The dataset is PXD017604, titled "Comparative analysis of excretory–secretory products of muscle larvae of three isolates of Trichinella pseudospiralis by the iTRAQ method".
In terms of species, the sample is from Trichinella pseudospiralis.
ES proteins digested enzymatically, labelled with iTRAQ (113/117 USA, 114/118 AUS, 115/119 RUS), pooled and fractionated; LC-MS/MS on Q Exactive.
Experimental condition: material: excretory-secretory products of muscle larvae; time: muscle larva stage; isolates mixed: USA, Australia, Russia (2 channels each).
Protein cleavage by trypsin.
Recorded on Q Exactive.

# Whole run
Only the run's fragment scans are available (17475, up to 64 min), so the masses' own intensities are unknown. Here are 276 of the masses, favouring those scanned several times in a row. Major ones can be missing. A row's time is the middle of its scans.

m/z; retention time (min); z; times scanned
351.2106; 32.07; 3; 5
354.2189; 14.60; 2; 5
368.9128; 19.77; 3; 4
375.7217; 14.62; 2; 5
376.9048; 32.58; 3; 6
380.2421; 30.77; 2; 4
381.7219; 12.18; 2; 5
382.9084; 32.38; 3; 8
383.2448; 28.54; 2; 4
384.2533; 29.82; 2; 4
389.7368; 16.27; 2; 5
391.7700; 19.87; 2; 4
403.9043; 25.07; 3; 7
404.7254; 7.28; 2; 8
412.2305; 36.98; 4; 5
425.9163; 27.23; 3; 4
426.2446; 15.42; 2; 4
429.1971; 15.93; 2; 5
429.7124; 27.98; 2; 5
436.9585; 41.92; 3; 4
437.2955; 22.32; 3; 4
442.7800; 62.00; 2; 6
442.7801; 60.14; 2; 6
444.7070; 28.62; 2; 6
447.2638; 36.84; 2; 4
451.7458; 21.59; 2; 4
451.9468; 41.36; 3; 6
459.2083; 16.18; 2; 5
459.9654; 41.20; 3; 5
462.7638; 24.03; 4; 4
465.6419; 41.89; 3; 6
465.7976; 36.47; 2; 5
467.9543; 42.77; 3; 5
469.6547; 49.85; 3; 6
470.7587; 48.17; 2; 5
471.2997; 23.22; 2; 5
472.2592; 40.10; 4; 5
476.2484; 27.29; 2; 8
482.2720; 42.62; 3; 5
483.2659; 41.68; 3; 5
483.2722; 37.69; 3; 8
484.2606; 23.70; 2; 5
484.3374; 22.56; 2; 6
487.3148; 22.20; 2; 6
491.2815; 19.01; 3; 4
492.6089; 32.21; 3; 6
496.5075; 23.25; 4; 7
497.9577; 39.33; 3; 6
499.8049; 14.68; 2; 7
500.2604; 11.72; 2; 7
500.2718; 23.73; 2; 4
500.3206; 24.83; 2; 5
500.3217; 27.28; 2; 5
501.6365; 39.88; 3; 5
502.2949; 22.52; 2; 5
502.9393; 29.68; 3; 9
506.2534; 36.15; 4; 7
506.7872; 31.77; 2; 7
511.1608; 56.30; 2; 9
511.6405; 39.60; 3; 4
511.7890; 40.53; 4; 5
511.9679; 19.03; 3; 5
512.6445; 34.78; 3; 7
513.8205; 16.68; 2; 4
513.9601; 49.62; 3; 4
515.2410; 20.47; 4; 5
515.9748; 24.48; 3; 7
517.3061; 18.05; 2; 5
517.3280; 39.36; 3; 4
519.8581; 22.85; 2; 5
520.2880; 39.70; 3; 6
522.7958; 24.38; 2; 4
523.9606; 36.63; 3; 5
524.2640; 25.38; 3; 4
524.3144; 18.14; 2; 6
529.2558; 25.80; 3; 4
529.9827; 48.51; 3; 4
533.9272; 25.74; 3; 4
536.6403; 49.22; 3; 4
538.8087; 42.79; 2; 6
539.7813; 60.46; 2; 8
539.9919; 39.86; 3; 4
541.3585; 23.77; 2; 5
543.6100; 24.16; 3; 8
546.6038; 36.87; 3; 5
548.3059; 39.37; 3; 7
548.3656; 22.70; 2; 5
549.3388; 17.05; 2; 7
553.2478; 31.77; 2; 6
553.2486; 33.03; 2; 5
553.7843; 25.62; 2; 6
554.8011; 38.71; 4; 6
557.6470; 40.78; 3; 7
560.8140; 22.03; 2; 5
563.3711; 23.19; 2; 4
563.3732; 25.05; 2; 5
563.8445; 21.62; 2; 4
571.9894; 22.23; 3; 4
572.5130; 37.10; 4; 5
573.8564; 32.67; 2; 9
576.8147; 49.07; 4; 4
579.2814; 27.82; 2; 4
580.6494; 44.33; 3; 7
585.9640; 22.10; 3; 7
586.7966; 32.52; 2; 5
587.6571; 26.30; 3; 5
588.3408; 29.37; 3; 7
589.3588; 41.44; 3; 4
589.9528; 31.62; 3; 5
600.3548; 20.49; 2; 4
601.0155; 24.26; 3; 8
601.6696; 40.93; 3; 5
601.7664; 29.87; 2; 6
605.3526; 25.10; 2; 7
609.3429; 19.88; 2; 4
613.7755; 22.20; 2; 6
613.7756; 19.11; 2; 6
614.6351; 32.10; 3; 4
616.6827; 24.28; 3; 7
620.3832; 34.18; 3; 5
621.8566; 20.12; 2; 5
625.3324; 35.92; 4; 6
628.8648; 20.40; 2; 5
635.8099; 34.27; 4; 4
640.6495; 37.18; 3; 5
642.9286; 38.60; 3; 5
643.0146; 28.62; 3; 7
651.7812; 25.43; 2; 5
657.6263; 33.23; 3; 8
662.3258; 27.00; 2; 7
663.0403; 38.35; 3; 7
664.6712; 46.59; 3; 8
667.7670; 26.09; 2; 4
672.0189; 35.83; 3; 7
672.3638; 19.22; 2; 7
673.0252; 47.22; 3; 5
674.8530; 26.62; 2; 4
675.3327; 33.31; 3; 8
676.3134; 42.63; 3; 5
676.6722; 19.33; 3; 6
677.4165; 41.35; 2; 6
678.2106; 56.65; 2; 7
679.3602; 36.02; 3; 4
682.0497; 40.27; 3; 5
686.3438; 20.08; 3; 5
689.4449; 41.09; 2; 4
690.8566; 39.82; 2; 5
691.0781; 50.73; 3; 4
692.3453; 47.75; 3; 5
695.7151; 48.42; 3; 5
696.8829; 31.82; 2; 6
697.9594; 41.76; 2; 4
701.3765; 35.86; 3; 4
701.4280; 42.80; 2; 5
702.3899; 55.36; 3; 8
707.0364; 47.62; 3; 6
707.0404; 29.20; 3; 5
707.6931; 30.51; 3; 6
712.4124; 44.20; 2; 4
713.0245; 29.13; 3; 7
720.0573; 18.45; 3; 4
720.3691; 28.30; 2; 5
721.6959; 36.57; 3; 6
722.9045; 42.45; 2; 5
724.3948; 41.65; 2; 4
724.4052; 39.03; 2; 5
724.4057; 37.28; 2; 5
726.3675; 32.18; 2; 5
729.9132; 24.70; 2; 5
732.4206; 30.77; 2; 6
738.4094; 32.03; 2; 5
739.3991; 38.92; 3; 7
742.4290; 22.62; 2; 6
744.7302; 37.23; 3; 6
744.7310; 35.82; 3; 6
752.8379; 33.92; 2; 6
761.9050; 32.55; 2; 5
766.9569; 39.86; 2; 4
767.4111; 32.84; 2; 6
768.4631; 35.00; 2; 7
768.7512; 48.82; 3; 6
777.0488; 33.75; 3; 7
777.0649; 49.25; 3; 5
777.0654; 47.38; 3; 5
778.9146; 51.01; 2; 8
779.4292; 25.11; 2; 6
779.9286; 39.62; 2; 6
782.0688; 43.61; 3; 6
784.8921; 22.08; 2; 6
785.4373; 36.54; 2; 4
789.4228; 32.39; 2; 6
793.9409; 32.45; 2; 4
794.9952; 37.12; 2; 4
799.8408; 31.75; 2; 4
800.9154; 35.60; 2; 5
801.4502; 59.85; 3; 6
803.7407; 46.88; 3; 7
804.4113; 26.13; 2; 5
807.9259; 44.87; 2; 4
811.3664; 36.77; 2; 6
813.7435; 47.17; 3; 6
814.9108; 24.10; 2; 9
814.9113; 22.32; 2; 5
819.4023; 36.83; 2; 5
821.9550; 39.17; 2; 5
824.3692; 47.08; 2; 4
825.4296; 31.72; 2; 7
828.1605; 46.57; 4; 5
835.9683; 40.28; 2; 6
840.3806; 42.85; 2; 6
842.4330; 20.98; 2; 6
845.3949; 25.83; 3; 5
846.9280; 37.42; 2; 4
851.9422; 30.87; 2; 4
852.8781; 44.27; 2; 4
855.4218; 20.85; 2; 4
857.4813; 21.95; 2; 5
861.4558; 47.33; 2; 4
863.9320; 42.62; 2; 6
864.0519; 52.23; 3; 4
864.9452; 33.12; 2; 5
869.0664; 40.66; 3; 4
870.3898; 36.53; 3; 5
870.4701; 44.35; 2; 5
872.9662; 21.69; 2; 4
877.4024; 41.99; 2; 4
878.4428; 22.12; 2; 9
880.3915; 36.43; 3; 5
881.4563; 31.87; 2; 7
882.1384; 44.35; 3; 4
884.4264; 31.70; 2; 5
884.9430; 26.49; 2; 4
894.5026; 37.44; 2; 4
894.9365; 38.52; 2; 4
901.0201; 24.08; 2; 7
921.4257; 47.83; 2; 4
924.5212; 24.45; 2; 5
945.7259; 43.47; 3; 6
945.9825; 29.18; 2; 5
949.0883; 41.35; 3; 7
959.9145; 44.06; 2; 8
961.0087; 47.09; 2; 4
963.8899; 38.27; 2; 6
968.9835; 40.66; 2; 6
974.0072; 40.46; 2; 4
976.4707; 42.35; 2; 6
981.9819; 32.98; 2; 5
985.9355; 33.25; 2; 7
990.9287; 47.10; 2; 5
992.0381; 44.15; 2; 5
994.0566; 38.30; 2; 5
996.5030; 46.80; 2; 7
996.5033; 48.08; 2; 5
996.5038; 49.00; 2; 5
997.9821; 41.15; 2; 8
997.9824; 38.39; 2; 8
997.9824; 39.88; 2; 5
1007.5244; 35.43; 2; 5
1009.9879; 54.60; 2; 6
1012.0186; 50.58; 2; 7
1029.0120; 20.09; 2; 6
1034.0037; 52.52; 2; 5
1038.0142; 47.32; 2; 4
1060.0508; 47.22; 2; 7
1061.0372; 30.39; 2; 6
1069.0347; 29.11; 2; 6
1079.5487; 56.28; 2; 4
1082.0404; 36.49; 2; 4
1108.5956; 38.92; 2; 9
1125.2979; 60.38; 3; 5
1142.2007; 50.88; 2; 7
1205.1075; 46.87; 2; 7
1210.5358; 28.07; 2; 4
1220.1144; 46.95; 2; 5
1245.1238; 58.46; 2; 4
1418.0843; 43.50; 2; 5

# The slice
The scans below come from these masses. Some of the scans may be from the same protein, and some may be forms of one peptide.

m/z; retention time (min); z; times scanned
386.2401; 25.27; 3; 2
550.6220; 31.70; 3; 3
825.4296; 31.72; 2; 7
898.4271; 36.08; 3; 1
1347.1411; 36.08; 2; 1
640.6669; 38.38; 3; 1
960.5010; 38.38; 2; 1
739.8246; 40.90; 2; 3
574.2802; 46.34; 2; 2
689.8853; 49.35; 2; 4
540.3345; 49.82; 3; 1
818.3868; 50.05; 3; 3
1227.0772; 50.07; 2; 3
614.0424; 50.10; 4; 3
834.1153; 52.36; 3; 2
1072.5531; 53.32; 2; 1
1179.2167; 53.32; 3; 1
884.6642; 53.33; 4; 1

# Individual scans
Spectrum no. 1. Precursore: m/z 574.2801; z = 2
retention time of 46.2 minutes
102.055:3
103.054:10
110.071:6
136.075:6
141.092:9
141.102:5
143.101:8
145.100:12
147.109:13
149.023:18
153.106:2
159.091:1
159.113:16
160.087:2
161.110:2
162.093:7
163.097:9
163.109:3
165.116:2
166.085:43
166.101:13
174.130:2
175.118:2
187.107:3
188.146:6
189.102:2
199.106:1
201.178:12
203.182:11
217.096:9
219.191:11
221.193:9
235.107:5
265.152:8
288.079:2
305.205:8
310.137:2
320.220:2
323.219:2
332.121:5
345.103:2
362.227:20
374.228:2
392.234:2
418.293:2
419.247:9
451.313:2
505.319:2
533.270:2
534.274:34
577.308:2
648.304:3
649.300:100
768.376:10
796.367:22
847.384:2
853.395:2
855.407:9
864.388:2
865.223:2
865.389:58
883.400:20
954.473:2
Top candidate: (itraq8)-GGDDFSVF
Estimated probability: 99%
Source protein: Snake venom 5'-nucleotidase (T4D_16498, A0A0V1FTI9)
Fragment annotation:
166.085	y1
187.107	internal-SV
217.096	internal-FS-H2O
235.107	internal-FS
265.152	y2
288.079	internal-GDD
362.227	b1
419.247	b2
534.274	b3
649.300	b4
768.376	a5
796.367	b5
855.407	a6
865.389	b6-H2O
883.400	b6

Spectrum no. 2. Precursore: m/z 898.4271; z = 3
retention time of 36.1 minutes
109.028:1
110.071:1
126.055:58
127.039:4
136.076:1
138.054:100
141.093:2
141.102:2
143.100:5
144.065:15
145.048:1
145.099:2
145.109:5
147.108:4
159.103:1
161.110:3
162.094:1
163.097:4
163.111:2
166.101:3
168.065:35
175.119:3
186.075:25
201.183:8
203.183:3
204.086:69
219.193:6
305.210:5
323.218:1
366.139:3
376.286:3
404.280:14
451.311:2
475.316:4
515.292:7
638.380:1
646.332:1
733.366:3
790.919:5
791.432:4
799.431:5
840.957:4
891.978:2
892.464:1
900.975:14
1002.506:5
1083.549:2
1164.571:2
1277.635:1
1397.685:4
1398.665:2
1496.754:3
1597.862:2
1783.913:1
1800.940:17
Top candidate: (itraq8)-VAYN(HexNAc3Hex3)LSMPVGSR
Estimated probability: 90%
Source protein: Snake venom 5'-nucleotidase (T4D_16498, A0A0V1FTI9)
Fragment annotation:
136.076	Y immonium
138.054	HexNAc fragment oxonium
144.065	HexNAc fragment oxonium
168.065	HexNAc-2H2O oxonium
175.119	y1
186.075	HexNAc-H2O oxonium
204.086	HexNAc oxonium
305.210	whole tag
366.139	HexHexNAc oxonium
376.286	a1
404.280	b1
475.316	b2
515.292	y5
638.380	b3
646.332	y6
733.366	y7
799.431	Y0²⁺
900.975	Y1²⁺
1002.506	Y2²⁺
1083.549	Y3²⁺
1164.571	Y4²⁺
1597.862	Y0
1800.940	Y1

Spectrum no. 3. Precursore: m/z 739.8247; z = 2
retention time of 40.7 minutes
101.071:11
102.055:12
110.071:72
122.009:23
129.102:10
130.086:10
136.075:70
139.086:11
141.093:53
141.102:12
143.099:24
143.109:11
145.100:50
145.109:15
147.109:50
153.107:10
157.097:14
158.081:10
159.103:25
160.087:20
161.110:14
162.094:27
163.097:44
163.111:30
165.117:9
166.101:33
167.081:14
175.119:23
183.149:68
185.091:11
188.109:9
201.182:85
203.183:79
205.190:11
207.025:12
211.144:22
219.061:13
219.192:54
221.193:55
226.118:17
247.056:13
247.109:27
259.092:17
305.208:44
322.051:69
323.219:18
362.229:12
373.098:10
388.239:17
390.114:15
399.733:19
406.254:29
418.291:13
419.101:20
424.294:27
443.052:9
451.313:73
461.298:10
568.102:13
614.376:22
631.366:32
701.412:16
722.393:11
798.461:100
Top candidate: C(mmts)GDC(mmts)PIPSYK(itraq8)
Estimated probability: 99%
Source protein: Snake venom 5'-nucleotidase (T4D_16498, A0A0V1FTI9)
Fragment annotation:
122.009	a1
136.075	Y immonium
207.025	b2
322.051	b3
419.101	internal-GDC(mmts)P
451.313	y1
568.102	b5
614.376	y2
701.412	y3
798.461	y4

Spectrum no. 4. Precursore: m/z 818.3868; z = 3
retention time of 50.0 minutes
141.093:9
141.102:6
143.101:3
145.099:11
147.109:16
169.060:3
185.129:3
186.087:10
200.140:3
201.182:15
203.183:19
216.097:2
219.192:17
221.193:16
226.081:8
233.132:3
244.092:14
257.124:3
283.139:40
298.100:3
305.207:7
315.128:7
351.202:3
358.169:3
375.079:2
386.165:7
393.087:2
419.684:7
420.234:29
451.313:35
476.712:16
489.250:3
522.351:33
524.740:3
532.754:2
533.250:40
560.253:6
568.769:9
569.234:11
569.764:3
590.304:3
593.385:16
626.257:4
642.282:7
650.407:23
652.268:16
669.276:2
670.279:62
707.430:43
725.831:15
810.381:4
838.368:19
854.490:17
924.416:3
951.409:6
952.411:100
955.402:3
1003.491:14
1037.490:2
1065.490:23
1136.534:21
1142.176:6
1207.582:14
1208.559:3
Top candidate: (itraq8)-DC(mmts)TPANIAANEC(mmts)FGGAAK(itraq8)
Estimated probability: 99%
Source protein: Snake venom 5'-nucleotidase (T4D_16498, A0A0V1FTI9)
Fragment annotation:
185.129	internal-IA
186.087	internal-AN
216.097	internal-NE-CO
226.081	internal-NE-H2O
244.092	internal-NE
257.124	internal-AAN
283.139	internal-PAN
315.128	internal-ANE
386.165	internal-AANE
393.087	internal-NEC(mmts)
420.234	b1
451.313	y1
522.351	y2
569.234	b2
593.385	y3
642.282	a3
650.407	y4
652.268	b3-H2O
670.279	b3
707.430	y5
838.368	b5
854.490	y6
924.416	a6
952.411	b6
1003.491	y7
1065.490	b7
1136.534	b8
1207.582	b9

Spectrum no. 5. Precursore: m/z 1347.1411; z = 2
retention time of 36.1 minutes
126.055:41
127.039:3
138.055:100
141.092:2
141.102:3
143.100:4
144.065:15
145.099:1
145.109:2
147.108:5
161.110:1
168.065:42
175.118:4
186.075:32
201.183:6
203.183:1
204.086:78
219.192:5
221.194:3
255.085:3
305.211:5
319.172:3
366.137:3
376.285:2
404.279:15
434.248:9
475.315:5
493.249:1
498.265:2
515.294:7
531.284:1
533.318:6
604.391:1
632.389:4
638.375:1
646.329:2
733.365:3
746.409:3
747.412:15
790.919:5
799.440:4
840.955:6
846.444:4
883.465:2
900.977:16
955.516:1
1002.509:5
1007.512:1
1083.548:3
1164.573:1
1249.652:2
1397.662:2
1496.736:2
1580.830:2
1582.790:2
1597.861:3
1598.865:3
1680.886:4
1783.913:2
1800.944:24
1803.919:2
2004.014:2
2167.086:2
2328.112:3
Top candidate: (itraq8)-VAYN(HexNAc3Hex3)LSMPVGSR
Estimated probability: 90%
Source protein: Snake venom 5'-nucleotidase (T4D_16498, A0A0V1FTI9)
Fragment annotation:
138.055	HexNAc fragment oxonium
144.065	HexNAc fragment oxonium
168.065	HexNAc-2H2O oxonium
175.118	y1
186.075	HexNAc-H2O oxonium
204.086	HexNAc oxonium
305.211	whole tag
319.172	y3
366.137	HexHexNAc oxonium
376.285	a1
404.279	b1
475.315	b2
498.265	y5-NH3
515.294	y5
638.375	b3
646.329	y6
733.365	y7
799.440	Y0²⁺
846.444	y8
900.977	Y1²⁺
1002.509	Y2²⁺
1083.548	Y3²⁺
1164.573	Y4²⁺
1597.861	Y0
1598.865	Y0+i
1800.944	Y1
2004.014	Y2
2328.112	Y4

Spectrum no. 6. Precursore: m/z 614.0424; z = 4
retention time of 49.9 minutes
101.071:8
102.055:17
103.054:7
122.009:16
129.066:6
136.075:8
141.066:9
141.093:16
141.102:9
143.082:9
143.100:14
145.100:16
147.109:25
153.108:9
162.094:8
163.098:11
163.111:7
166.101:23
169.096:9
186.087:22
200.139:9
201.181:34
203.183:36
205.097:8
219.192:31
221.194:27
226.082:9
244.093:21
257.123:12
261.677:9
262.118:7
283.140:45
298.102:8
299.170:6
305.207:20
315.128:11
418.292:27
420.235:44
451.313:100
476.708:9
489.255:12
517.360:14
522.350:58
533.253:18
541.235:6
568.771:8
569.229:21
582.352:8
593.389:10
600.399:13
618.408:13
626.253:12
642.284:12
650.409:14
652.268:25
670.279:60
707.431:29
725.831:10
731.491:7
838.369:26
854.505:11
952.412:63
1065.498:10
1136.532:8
Same neutral mass as scan 4, at another charge and at about the same time. Shared peaks include scan 4's b7, b8, y1, y2, y3, y4, y5 and y6.
Top candidate: (itraq8)-DC(mmts)TPANIAANEC(mmts)FGGAAK(itraq8)
Estimated probability: 99%
Source protein: Snake venom 5'-nucleotidase (T4D_16498, A0A0V1FTI9)
Fragment annotation:
101.071	internal-GA-CO
102.055	E immonium
129.066	internal-GA
141.102	internal-PA-CO
143.082	internal-AA
169.096	internal-PA
186.087	internal-AN
205.097	internal-FG
226.082	internal-NE-H2O
244.093	internal-NE
257.123	internal-AAN
261.677	y2²⁺
262.118	internal-FGG
283.140	internal-PAN
299.170	internal-ANI
315.128	internal-ANE
420.235	b1
451.313	y1
522.350	y2
541.235	a2
569.229	b2
593.389	y3
642.284	a3
650.409	y4
652.268	b3-H2O
670.279	b3
707.431	y5
838.369	b5
854.505	y6
952.412	b6
1065.498	b7
1136.532	b8

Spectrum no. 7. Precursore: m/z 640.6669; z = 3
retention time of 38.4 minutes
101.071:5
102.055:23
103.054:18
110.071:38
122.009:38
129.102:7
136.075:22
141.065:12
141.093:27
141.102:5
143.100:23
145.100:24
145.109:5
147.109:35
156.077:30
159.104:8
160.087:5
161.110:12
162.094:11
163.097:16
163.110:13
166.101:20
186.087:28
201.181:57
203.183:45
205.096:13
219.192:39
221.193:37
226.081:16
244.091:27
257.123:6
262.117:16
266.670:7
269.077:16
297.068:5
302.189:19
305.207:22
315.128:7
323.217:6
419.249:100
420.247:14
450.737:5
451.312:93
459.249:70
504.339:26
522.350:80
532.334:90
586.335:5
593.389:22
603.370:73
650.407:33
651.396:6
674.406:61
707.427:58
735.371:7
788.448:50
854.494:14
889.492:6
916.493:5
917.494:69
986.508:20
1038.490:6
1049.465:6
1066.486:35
Relative to scan 4, this peptide measures about 533.16 Da lighter. The peaks in common include that scan's y1, y2, y3, y4, y5 and y6. Shifted by that mass: that scan's b6 to 419.249 (b1 here), b7 to 532.334 (b2 here), b8 to 603.370 (b3 here), b9 to 674.406 (b4 here).
Top candidate: (itraq8)-NIAANEC(mmts)FGGAAK(itraq8)
Estimated probability: 99%
Source protein: Snake venom 5'-nucleotidase (T4D_16498, A0A0V1FTI9)
Fragment annotation:
102.055	E immonium
186.087	internal-AN
205.096	internal-FG
226.081	internal-NE-H2O
244.091	internal-NE
257.123	internal-AAN
262.117	internal-FGG
269.077	internal-C(mmts)F-CO
297.068	internal-C(mmts)F
305.207	whole tag
315.128	internal-ANE
419.249	b1
451.312	y1
504.339	a2
522.350	y2
532.334	b2
593.389	y3
603.370	b3
650.407	y4
674.406	b4
707.427	y5
788.448	b5
854.494	y6
889.492	a6
917.494	b6
1038.490	a7
1049.465	b7-NH3
1066.486	b7

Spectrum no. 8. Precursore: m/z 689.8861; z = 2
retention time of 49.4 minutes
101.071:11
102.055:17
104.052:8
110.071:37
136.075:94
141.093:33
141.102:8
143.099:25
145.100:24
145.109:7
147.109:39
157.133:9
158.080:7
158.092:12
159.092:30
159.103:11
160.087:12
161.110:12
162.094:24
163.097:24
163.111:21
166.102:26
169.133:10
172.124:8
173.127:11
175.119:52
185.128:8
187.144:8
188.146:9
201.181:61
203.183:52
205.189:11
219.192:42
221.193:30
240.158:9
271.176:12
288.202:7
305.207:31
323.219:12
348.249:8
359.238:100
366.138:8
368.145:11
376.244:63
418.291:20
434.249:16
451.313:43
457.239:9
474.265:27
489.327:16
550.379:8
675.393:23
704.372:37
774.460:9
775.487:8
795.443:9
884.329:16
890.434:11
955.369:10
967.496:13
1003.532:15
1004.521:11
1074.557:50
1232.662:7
Top candidate: (itraq8)-AIADVMN(deam)ALR
Estimated probability: 99%
Source protein: Snake venom 5'-nucleotidase (T4D_16498, A0A0V1FTI9)
Fragment annotation:
104.052	M immonium
158.092	y1-NH3
175.119	y1
271.176	y2-NH3
288.202	y2
348.249	a1
359.238	y3
376.244	b1
457.239	y4-NH3
474.265	y4
489.327	b2
675.393	b4
704.372	y6
774.460	b5
890.434	y8
1003.532	y9

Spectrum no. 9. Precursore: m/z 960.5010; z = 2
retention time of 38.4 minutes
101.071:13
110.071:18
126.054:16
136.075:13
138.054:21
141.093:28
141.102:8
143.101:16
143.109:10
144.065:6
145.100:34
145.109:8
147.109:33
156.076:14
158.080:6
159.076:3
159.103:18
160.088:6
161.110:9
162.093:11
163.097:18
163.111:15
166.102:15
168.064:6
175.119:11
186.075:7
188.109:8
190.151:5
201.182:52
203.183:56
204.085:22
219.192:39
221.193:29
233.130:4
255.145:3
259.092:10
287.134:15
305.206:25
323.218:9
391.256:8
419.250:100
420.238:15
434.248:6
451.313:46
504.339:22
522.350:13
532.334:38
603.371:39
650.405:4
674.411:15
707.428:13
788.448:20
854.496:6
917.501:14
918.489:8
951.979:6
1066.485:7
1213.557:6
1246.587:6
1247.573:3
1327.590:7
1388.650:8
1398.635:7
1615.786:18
The same neutral mass as scan 7, at another charge and at about the same time. Shared peaks include that scan's b5, b6, b7, y1, y2, y4, y5 and y6.
Top candidate: (itraq8)-NIAANEC(mmts)FGGAAK(itraq8)
Estimated probability: 99%
Source protein: Snake venom 5'-nucleotidase (T4D_16498, A0A0V1FTI9)
Fragment annotation:
391.256	a1
419.250	b1
451.313	y1
504.339	a2
522.350	y2
532.334	b2
603.371	b3
650.405	y4
674.411	b4
707.428	y5
788.448	b5
854.496	y6
917.501	b6
951.979	p-NH3²⁺
1066.485	b7
1213.557	b8
1246.587	y9
1327.590	b10
1388.650	y11
1398.635	b11

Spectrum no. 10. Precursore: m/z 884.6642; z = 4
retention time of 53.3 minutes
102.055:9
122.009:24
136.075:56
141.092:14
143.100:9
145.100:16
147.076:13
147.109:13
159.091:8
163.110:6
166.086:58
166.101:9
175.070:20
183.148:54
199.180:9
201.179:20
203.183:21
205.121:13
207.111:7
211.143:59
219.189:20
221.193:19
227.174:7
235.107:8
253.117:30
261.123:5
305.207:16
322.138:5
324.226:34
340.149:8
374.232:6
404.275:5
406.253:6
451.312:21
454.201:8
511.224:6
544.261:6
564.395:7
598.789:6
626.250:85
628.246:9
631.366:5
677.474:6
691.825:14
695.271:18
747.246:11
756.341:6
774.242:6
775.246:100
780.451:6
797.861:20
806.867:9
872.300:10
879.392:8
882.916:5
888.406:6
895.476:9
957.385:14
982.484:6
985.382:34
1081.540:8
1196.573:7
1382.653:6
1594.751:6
Top candidate: (itraq8)-C(mmts)GDC(mmts)PIPSYK(itraq8)DWDADETYPLLISSF
Estimated probability: 90%
Source protein: Snake venom 5'-nucleotidase (T4D_16498, A0A0V1FTI9)
Fragment annotation:
102.055	E immonium
136.075	Y immonium
159.091	W immonium
166.086	y1
235.107	y2-H2O
253.117	y2
322.138	y3-H2O
324.226	internal-PLL
340.149	y3
454.201	b1
511.224	b2
626.250	b3
775.246	b4
780.451	internal-PSYK(itraq8)
872.300	b5
882.916	b10²⁺
895.476	internal-PSYK(itraq8)D
957.385	a6
985.382	b6

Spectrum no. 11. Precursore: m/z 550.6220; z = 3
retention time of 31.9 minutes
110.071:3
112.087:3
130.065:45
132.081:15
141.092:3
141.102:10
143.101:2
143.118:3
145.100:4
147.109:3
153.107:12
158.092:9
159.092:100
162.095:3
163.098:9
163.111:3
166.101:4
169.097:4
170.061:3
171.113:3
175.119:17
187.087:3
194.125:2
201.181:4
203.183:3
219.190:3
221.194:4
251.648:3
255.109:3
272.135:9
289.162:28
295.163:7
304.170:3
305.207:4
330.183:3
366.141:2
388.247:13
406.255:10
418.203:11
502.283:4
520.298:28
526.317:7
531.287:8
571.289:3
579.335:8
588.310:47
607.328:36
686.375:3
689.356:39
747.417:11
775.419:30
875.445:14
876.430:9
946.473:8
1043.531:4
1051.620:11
Top candidate: (itraq8)-TNSPAWTGIENR
Estimated probability: 99%
Source protein: Snake venom 5'-nucleotidase (T4D_16498, A0A0V1FTI9)
Fragment annotation:
112.087	R-NH3 immonium
141.102	internal-PA-CO
143.118	internal-GI-CO
158.092	y1-NH3
159.092	W immonium
169.097	internal-PA
171.113	internal-GI
175.119	y1
272.135	y2-NH3
289.162	y2
406.255	b1
418.203	y3
502.283	b2-H2O
520.298	b2
531.287	y4
571.289	y5-NH3
579.335	a3
588.310	y5
607.328	b3
686.375	b4-H2O
689.356	y6
775.419	b5
875.445	y7
946.473	y8
1043.531	y9

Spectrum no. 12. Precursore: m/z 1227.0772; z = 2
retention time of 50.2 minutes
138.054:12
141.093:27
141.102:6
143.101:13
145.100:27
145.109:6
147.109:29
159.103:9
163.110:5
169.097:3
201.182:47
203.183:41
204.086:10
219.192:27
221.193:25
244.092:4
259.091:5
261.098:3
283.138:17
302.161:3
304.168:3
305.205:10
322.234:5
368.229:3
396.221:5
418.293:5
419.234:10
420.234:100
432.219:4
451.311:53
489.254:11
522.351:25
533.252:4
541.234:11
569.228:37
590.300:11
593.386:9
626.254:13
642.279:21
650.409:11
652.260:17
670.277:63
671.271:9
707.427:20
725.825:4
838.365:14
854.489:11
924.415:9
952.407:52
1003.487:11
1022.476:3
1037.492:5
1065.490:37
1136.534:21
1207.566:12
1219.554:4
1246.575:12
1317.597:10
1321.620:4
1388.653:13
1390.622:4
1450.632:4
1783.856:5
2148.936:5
The same neutral mass as scan 6, in a different charge state and at about the same time. Shared peaks include scan 6's b7, b8, y1, y2, y3, y4, y5 and y6.
Top candidate: (itraq8)-DC(mmts)TPANIAANEC(mmts)FGGAAK(itraq8)
Estimated probability: 99%
Source protein: Snake venom 5'-nucleotidase (T4D_16498, A0A0V1FTI9)
Fragment annotation:
141.102	internal-PA-CO
169.097	internal-PA
244.092	internal-NE
283.138	internal-PAN
396.221	internal-PANI
420.234	b1
451.311	y1
522.351	y2
541.234	a2
569.228	b2
593.386	y3
642.279	a3
650.409	y4
652.260	b3-H2O
670.277	b3
707.427	y5
838.365	b5
854.489	y6
924.415	a6
952.407	b6
1003.487	y7
1037.492	a7
1065.490	b7
1136.534	b8
1207.566	b9
1246.575	y9
1317.597	y10
1321.620	b10
1388.653	y11
1450.632	b11
1783.856	y15

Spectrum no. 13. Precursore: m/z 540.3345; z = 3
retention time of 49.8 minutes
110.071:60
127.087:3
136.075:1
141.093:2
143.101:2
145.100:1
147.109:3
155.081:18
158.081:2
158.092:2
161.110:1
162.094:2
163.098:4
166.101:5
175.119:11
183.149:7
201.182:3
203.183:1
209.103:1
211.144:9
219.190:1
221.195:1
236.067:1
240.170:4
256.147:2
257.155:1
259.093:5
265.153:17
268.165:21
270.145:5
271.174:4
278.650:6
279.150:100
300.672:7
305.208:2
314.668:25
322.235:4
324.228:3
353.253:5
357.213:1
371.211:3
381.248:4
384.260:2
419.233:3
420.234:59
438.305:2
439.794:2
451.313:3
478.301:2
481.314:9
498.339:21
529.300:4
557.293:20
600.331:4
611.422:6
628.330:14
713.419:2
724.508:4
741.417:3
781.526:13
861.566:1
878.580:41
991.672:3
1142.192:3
Top candidate: (itraq8)-DHALPGLLPLLR
Estimated probability: 99%
Source protein: Snake venom 5'-nucleotidase (T4D_16498, A0A0V1FTI9)
Fragment annotation:
110.071	H immonium
127.087	internal-PG-CO
155.081	internal-PG
158.092	y1-NH3
175.119	y1
183.149	internal-LP-CO
209.103	internal-HA
211.144	internal-LP
268.165	internal-LPG
270.145	b2-H2O²⁺
271.174	y2-NH3
279.150	b2²⁺
314.668	b3²⁺
324.228	internal-LLP
371.211	b4²⁺
381.248	internal-LPGL
384.260	y3-NH3
420.234	b1
439.794	y8²⁺
478.301	internal-PGLLP
481.314	y4-NH3
498.339	y4
529.300	a2
557.293	b2
600.331	a3
611.422	y5
628.330	b3
713.419	a4
724.508	y6
741.417	b4
781.526	y7
861.566	y8-NH3
878.580	y8
991.672	y9

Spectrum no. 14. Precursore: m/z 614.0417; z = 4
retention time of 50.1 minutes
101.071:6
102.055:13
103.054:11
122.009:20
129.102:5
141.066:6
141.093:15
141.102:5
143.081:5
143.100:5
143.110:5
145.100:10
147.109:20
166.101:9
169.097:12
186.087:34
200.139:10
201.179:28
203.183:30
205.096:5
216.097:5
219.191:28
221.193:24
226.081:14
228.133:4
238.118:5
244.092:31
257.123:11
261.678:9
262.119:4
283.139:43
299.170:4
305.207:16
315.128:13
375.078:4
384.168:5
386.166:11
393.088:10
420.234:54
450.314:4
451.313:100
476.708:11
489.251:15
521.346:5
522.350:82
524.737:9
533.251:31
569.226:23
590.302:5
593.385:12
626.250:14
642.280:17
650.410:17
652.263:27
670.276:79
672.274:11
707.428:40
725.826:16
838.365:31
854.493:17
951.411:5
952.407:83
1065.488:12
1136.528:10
The same neutral mass as scan 4, in a different charge state and at about the same time. Shared peaks include scan 4's b7, b8, y1, y2, y3, y4, y5 and y6.
Top candidate: (itraq8)-DC(mmts)TPANIAANEC(mmts)FGGAAK(itraq8)
Estimated probability: 99%
Source protein: Snake venom 5'-nucleotidase (T4D_16498, A0A0V1FTI9)
Fragment annotation:
102.055	E immonium
141.102	internal-PA-CO
143.081	internal-AA
169.097	internal-PA
186.087	internal-AN
200.139	internal-NI-CO
205.096	internal-FG
216.097	internal-NE-CO
226.081	internal-NE-H2O
228.133	internal-NI
244.092	internal-NE
257.123	internal-AAN
261.678	y2²⁺
283.139	internal-PAN
299.170	internal-ANI
305.207	whole tag
315.128	internal-ANE
375.078	internal-NEC(mmts)-H2O
393.088	internal-NEC(mmts)
420.234	b1
451.313	y1
522.350	y2
569.226	b2
593.385	y3
642.280	a3
650.410	y4
652.263	b3-H2O
670.276	b3
707.428	y5
838.365	b5
854.493	y6
952.407	b6
1065.488	b7
1136.528	b8

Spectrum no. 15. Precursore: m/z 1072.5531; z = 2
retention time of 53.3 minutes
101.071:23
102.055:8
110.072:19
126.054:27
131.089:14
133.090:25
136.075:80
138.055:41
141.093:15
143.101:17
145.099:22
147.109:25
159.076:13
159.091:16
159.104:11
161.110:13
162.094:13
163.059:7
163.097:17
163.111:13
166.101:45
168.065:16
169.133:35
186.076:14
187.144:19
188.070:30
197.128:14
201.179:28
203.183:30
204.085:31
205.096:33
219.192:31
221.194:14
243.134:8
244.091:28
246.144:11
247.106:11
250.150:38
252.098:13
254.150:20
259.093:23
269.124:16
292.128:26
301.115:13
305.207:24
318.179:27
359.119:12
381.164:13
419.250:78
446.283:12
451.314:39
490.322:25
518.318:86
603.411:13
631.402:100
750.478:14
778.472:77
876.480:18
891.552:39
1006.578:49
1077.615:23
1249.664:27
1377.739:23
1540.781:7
Top candidate: (itraq8)-NVLFLDAGDQYQGTLW
Estimated probability: 99%
Source protein: Snake venom 5'-nucleotidase (T4D_16498, A0A0V1FTI9)
Fragment annotation:
101.071	Q immonium
136.075	Y immonium
159.076	internal-GT
159.091	W immonium
205.096	y1
244.091	internal-DQ
292.128	internal-QY
318.179	y2
359.119	internal-DAGD
419.250	b1
490.322	a2
518.318	b2
603.411	a3
631.402	b3
750.478	a4
778.472	b4
891.552	b5
1006.578	b6
1077.615	b7
1249.664	b9
1540.781	b11

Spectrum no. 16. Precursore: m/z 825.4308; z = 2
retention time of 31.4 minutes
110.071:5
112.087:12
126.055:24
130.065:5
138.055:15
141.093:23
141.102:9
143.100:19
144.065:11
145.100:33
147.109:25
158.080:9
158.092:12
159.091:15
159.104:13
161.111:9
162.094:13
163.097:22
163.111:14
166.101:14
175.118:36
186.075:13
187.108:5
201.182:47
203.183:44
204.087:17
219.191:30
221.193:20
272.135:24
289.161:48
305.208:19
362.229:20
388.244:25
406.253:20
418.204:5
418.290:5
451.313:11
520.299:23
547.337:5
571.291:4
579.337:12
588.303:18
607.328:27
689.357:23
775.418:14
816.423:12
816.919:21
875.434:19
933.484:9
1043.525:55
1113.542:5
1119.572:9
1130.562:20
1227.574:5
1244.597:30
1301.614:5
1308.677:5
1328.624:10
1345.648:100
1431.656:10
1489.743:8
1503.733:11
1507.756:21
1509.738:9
The same neutral mass as scan 11, at another charge. Shared peaks include that scan's b5, y1, y2, y3, y5, y6, y7 and y9.
Top candidate: (itraq8)-TNSPAWTGIENR
Estimated probability: 99%
Source protein: Snake venom 5'-nucleotidase (T4D_16498, A0A0V1FTI9)
Fragment annotation:
112.087	R-NH3 immonium
158.092	y1-NH3
159.091	W immonium
175.118	y1
272.135	y2-NH3
289.161	y2
406.253	b1
418.204	y3
520.299	b2
571.291	y5-NH3
579.337	a3
588.303	y5
607.328	b3
689.357	y6
775.418	b5
816.423	p-H2O²⁺
816.919	p-NH3²⁺
875.434	y7
1043.525	y9
1113.542	y10-NH3
1119.572	b8
1130.562	y10
1227.574	y11-NH3
1244.597	y11

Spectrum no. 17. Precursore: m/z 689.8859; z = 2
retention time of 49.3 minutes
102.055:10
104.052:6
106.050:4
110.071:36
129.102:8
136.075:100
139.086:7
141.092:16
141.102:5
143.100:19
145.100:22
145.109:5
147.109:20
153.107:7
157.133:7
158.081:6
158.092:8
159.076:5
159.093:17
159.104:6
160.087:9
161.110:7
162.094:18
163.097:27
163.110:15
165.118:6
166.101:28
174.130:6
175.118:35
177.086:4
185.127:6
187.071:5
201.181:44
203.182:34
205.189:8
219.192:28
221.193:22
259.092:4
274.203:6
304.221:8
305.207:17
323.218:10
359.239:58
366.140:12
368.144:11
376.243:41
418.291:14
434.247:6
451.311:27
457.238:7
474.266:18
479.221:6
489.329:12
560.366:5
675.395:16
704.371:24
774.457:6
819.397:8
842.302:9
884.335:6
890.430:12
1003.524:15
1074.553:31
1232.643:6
The same precursor as scan 8 and at about the same time. Recurring here: that scan's b4, b5, y1, y3, y4, y6, y8 and y9.
Top candidate: (itraq8)-AIADVMN(deam)ALR
Estimated probability: 99%
Source protein: Snake venom 5'-nucleotidase (T4D_16498, A0A0V1FTI9)
Fragment annotation:
104.052	M immonium
158.092	y1-NH3
175.118	y1
359.239	y3
376.243	b1
457.238	y4-NH3
474.266	y4
489.329	b2
560.366	b3
675.395	b4
704.371	y6
774.457	b5
819.397	y7
890.430	y8
1003.524	y9
1074.553	b8-NH3

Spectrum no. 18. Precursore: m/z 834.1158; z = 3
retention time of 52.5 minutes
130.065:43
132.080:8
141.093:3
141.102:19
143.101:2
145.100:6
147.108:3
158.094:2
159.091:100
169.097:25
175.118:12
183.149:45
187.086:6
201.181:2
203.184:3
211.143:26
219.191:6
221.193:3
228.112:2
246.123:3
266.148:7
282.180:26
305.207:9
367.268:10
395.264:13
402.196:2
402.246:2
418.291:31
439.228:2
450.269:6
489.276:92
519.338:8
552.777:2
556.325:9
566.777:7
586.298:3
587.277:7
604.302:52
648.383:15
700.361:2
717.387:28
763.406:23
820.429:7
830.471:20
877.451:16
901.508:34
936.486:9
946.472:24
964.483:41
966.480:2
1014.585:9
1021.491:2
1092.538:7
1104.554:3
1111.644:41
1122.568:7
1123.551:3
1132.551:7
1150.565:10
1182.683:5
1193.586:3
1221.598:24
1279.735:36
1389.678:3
Top candidate: (itraq8)-LTEN(deam)GGSWAPAPIALIN(deam)SGGIR
Estimated probability: 99%
Source protein: Snake venom 5'-nucleotidase (T4D_16498, A0A0V1FTI9)
Fragment annotation:
141.102	internal-AP-CO
158.094	y1-NH3
159.091	W immonium
169.097	internal-AP
175.118	y1
183.149	internal-PI-CO
211.143	internal-PI
266.148	internal-PAP
282.180	internal-API
395.264	internal-PIAL
402.246	y4
418.291	b1
450.269	internal-PAPIA
489.276	y5
519.338	b2
556.325	y11²⁺
586.298	y6-H2O
587.277	y6-NH3
604.302	y6
648.383	b3
700.361	y7-NH3
717.387	y7
763.406	b4
820.429	b5
830.471	y8
877.451	b6
901.508	y9
936.486	a7
946.472	b7-H2O
964.483	b7
1014.585	y10
1111.644	y11
1122.568	a8
1132.551	b8-H2O
1150.565	b8
1182.683	y12
1221.598	b9
1279.735	y13
1389.678	b11

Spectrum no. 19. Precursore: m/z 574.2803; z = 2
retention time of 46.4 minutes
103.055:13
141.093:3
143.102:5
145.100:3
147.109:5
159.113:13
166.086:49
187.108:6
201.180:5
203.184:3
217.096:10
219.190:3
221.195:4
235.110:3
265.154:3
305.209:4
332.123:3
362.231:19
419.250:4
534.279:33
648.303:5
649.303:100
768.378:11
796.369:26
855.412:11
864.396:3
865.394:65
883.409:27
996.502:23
Same precursor as scan 1 and at about the same time. Recurring here: that scan's b1, b2, b3, b4, b5, b6, y1 and y2.
Top candidate: (itraq8)-GGDDFSVF
Estimated probability: 99%
Source protein: Snake venom 5'-nucleotidase (T4D_16498, A0A0V1FTI9)
Fragment annotation:
159.113	internal-SV-CO
166.086	y1
187.108	internal-SV
265.154	y2
305.209	whole tag
362.231	b1
419.250	b2
534.279	b3
649.303	b4
768.378	a5
796.369	b5
855.412	a6
865.394	b6-H2O
883.409	b6

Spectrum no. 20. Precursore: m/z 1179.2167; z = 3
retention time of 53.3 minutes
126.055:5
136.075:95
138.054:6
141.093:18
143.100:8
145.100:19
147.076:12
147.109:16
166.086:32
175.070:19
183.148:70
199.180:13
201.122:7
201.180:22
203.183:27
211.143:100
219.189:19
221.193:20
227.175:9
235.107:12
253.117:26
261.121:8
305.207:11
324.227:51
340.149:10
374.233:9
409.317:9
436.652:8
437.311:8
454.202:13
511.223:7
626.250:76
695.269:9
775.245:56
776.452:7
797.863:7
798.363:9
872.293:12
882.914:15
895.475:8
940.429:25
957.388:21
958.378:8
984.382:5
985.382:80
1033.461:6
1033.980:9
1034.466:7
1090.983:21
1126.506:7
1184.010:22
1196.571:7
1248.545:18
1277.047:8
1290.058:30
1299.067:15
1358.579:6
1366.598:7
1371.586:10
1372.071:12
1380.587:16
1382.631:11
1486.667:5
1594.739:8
The same neutral mass as scan 10, in a different charge state and at about the same time. The peaks in common include that scan's b3, b4, b5, b6, b10²⁺, y1, y2 and y3.
Top candidate: (itraq8)-C(mmts)GDC(mmts)PIPSYK(itraq8)DWDADETYPLLISSF
Estimated probability: 99%
Source protein: Snake venom 5'-nucleotidase (T4D_16498, A0A0V1FTI9)
Fragment annotation:
136.075	Y immonium
147.076	internal-SS-CO
166.086	y1
175.070	internal-SS
183.148	internal-PI-CO
199.180	internal-LL-CO
201.122	internal-IS
211.143	internal-PI
227.175	internal-LL
235.107	y2-H2O
253.117	y2
261.121	internal-YP
324.227	internal-PLL
340.149	y3
437.311	internal-PLLI
454.202	b1
511.223	b2
626.250	b3
775.245	b4
776.452	y7
872.293	b5
882.914	b10²⁺
895.475	internal-PSYK(itraq8)D
940.429	b11²⁺
957.388	a6
985.382	b6
1033.461	b12²⁺
1090.983	b13²⁺
1126.506	b14²⁺
1184.010	b15²⁺
1248.545	b16²⁺
1290.058	b17-H2O²⁺
1299.067	b17²⁺
1371.586	b18-H2O²⁺
1372.071	b18-NH3²⁺
1380.587	b18²⁺

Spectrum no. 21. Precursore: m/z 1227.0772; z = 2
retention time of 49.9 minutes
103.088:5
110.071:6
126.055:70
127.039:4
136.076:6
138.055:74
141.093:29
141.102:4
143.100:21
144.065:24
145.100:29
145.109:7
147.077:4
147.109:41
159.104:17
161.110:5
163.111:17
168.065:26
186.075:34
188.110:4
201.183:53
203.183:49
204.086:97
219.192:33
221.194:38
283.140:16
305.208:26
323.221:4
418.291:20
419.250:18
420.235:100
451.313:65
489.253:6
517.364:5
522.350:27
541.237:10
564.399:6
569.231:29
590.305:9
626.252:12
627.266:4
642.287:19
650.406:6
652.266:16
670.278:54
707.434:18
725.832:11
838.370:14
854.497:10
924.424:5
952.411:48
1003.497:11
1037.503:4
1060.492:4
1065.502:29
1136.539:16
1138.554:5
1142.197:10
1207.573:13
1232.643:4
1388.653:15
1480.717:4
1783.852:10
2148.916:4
The same precursor as scan 12 and at about the same time. Recurring here: scan 12's y1, y2, y4, y5, y6, y7, y11 and y15.
Top candidate: (itraq8)-DC(mmts)TPANIAANEC(mmts)FGGAAK(itraq8)
Estimated probability: 99%
Source protein: Snake venom 5'-nucleotidase (T4D_16498, A0A0V1FTI9)
Fragment annotation:
283.140	internal-PAN
305.208	whole tag
420.235	b1
451.313	y1
522.350	y2
541.237	a2
569.231	b2
642.287	a3
650.406	y4
652.266	b3-H2O
670.278	b3
707.434	y5
838.370	b5
854.497	y6
952.411	b6
1003.497	y7
1037.503	a7
1065.502	b7
1136.539	b8
1207.573	b9
1388.653	y11
1783.852	y15

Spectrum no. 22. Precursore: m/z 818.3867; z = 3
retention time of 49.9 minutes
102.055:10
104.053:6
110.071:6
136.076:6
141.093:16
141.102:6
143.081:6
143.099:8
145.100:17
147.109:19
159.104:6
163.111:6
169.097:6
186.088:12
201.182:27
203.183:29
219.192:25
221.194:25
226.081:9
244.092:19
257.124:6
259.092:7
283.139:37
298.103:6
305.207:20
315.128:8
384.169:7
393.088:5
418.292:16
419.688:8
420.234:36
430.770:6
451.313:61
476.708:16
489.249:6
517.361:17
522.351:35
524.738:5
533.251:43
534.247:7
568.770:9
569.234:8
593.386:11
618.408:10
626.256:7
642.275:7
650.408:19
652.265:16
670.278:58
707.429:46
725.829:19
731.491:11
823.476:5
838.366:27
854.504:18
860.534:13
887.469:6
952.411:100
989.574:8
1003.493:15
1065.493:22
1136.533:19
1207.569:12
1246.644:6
Same precursor as scan 4 and at about the same time. Recurring here: scan 4's b9, y1, y2, y3, y4, y5, y6 and y7.
Top candidate: (itraq8)-DC(mmts)TPANIAANEC(mmts)FGGAAK(itraq8)
Estimated probability: 99%
Source protein: Snake venom 5'-nucleotidase (T4D_16498, A0A0V1FTI9)
Fragment annotation:
102.055	E immonium
141.102	internal-PA-CO
143.081	internal-AA
169.097	internal-PA
186.088	internal-AN
226.081	internal-NE-H2O
244.092	internal-NE
257.124	internal-AAN
283.139	internal-PAN
315.128	internal-ANE
393.088	internal-NEC(mmts)
420.234	b1
451.313	y1
522.351	y2
569.234	b2
593.386	y3
650.408	y4
652.265	b3-H2O
670.278	b3
707.429	y5
838.366	b5
854.504	y6
952.411	b6
1003.493	y7
1065.493	b7
1136.533	b8
1207.569	b9
Likely also present: (itraq8)-LVTLEESSTMGISTTM(ox)K(itraq8) [z=3] - b2 517.361, b3 618.408, b4 731.491, b5 860.534, y5 887.469, b6 989.574

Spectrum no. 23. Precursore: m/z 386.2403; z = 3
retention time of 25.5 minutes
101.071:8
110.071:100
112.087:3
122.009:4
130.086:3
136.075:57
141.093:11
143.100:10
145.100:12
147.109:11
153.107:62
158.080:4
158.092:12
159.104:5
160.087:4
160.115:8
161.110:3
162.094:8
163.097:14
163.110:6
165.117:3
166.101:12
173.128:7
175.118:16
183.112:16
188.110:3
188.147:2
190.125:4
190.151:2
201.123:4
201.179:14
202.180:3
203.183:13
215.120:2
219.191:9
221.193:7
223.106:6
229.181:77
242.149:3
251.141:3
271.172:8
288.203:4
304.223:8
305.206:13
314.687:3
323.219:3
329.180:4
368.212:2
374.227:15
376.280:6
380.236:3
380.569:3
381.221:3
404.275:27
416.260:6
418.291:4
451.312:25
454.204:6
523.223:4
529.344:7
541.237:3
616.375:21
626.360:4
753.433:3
Top candidate: (itraq8)-VHSLQLR
Estimated probability: 99%
Source protein: Snake venom 5'-nucleotidase (T4D_16498, A0A0V1FTI9)
Fragment annotation:
101.071	Q immonium
110.071	H immonium
112.087	R-NH3 immonium
158.092	y1-NH3
175.118	y1
271.172	b2²⁺
288.203	y2
314.687	b3²⁺
329.180	internal-SLQ
368.212	y6-H2O²⁺
376.280	a1
380.236	p-H2O³⁺
380.569	p-H2O³⁺+i
404.275	b1
416.260	y3
529.344	y4
616.375	y5
753.433	y6

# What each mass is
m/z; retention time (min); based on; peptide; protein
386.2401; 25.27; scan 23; (itraq8)-VHSLQLR; Snake venom 5'-nucleotidase (A0A0V1FTI9)
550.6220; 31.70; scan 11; (itraq8)-TNSPAWTGIENR; Snake venom 5'-nucleotidase (A0A0V1FTI9)
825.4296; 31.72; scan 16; (itraq8)-TNSPAWTGIENR; Snake venom 5'-nucleotidase (A0A0V1FTI9)
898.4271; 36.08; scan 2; (itraq8)-VAYN(HexNAc3Hex3)LSMPVGSR; Snake venom 5'-nucleotidase (A0A0V1FTI9)
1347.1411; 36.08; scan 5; (itraq8)-VAYN(HexNAc3Hex3)LSMPVGSR; Snake venom 5'-nucleotidase (A0A0V1FTI9)
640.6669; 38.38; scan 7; (itraq8)-NIAANEC(mmts)FGGAAK(itraq8); Snake venom 5'-nucleotidase (A0A0V1FTI9)
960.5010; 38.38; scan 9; (itraq8)-NIAANEC(mmts)FGGAAK(itraq8); Snake venom 5'-nucleotidase (A0A0V1FTI9)
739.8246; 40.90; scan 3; C(mmts)GDC(mmts)PIPSYK(itraq8); Snake venom 5'-nucleotidase (A0A0V1FTI9)
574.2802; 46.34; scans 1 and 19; (itraq8)-GGDDFSVF; Snake venom 5'-nucleotidase (A0A0V1FTI9)
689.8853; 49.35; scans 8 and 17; (itraq8)-AIADVMN(deam)ALR; Snake venom 5'-nucleotidase (A0A0V1FTI9)
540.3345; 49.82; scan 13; (itraq8)-DHALPGLLPLLR; Snake venom 5'-nucleotidase (A0A0V1FTI9)
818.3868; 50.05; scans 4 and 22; (itraq8)-DC(mmts)TPANIAANEC(mmts)FGGAAK(itraq8); Snake venom 5'-nucleotidase (A0A0V1FTI9)
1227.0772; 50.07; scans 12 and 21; (itraq8)-DC(mmts)TPANIAANEC(mmts)FGGAAK(itraq8); Snake venom 5'-nucleotidase (A0A0V1FTI9)
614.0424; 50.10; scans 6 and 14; (itraq8)-DC(mmts)TPANIAANEC(mmts)FGGAAK(itraq8); Snake venom 5'-nucleotidase (A0A0V1FTI9)
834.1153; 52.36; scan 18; (itraq8)-LTEN(deam)GGSWAPAPIALIN(deam)SGGIR; Snake venom 5'-nucleotidase (A0A0V1FTI9)
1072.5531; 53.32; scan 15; (itraq8)-NVLFLDAGDQYQGTLW; Snake venom 5'-nucleotidase (A0A0V1FTI9)
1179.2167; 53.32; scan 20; (itraq8)-C(mmts)GDC(mmts)PIPSYK(itraq8)DWDADETYPLLISSF; Snake venom 5'-nucleotidase (A0A0V1FTI9)
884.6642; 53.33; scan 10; (itraq8)-C(mmts)GDC(mmts)PIPSYK(itraq8)DWDADETYPLLISSF; Snake venom 5'-nucleotidase (A0A0V1FTI9)

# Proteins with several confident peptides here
- Scans 1, 2, 3, 4, 5, 6, 7, 8, 9, 10, 11, 12, 13, 14, 15, 16, 17, 18, 19, 20, 21, 22 and 23: 12 peptides of Snake venom 5'-nucleotidase (T4D_16498, A0A0V1FTI9). These scans cover residues 374-395, 458-476, 505-512, 566-583, 597-612, 620-629, 641-652, 998-1022 and 1056-1067 of its 1071 residues.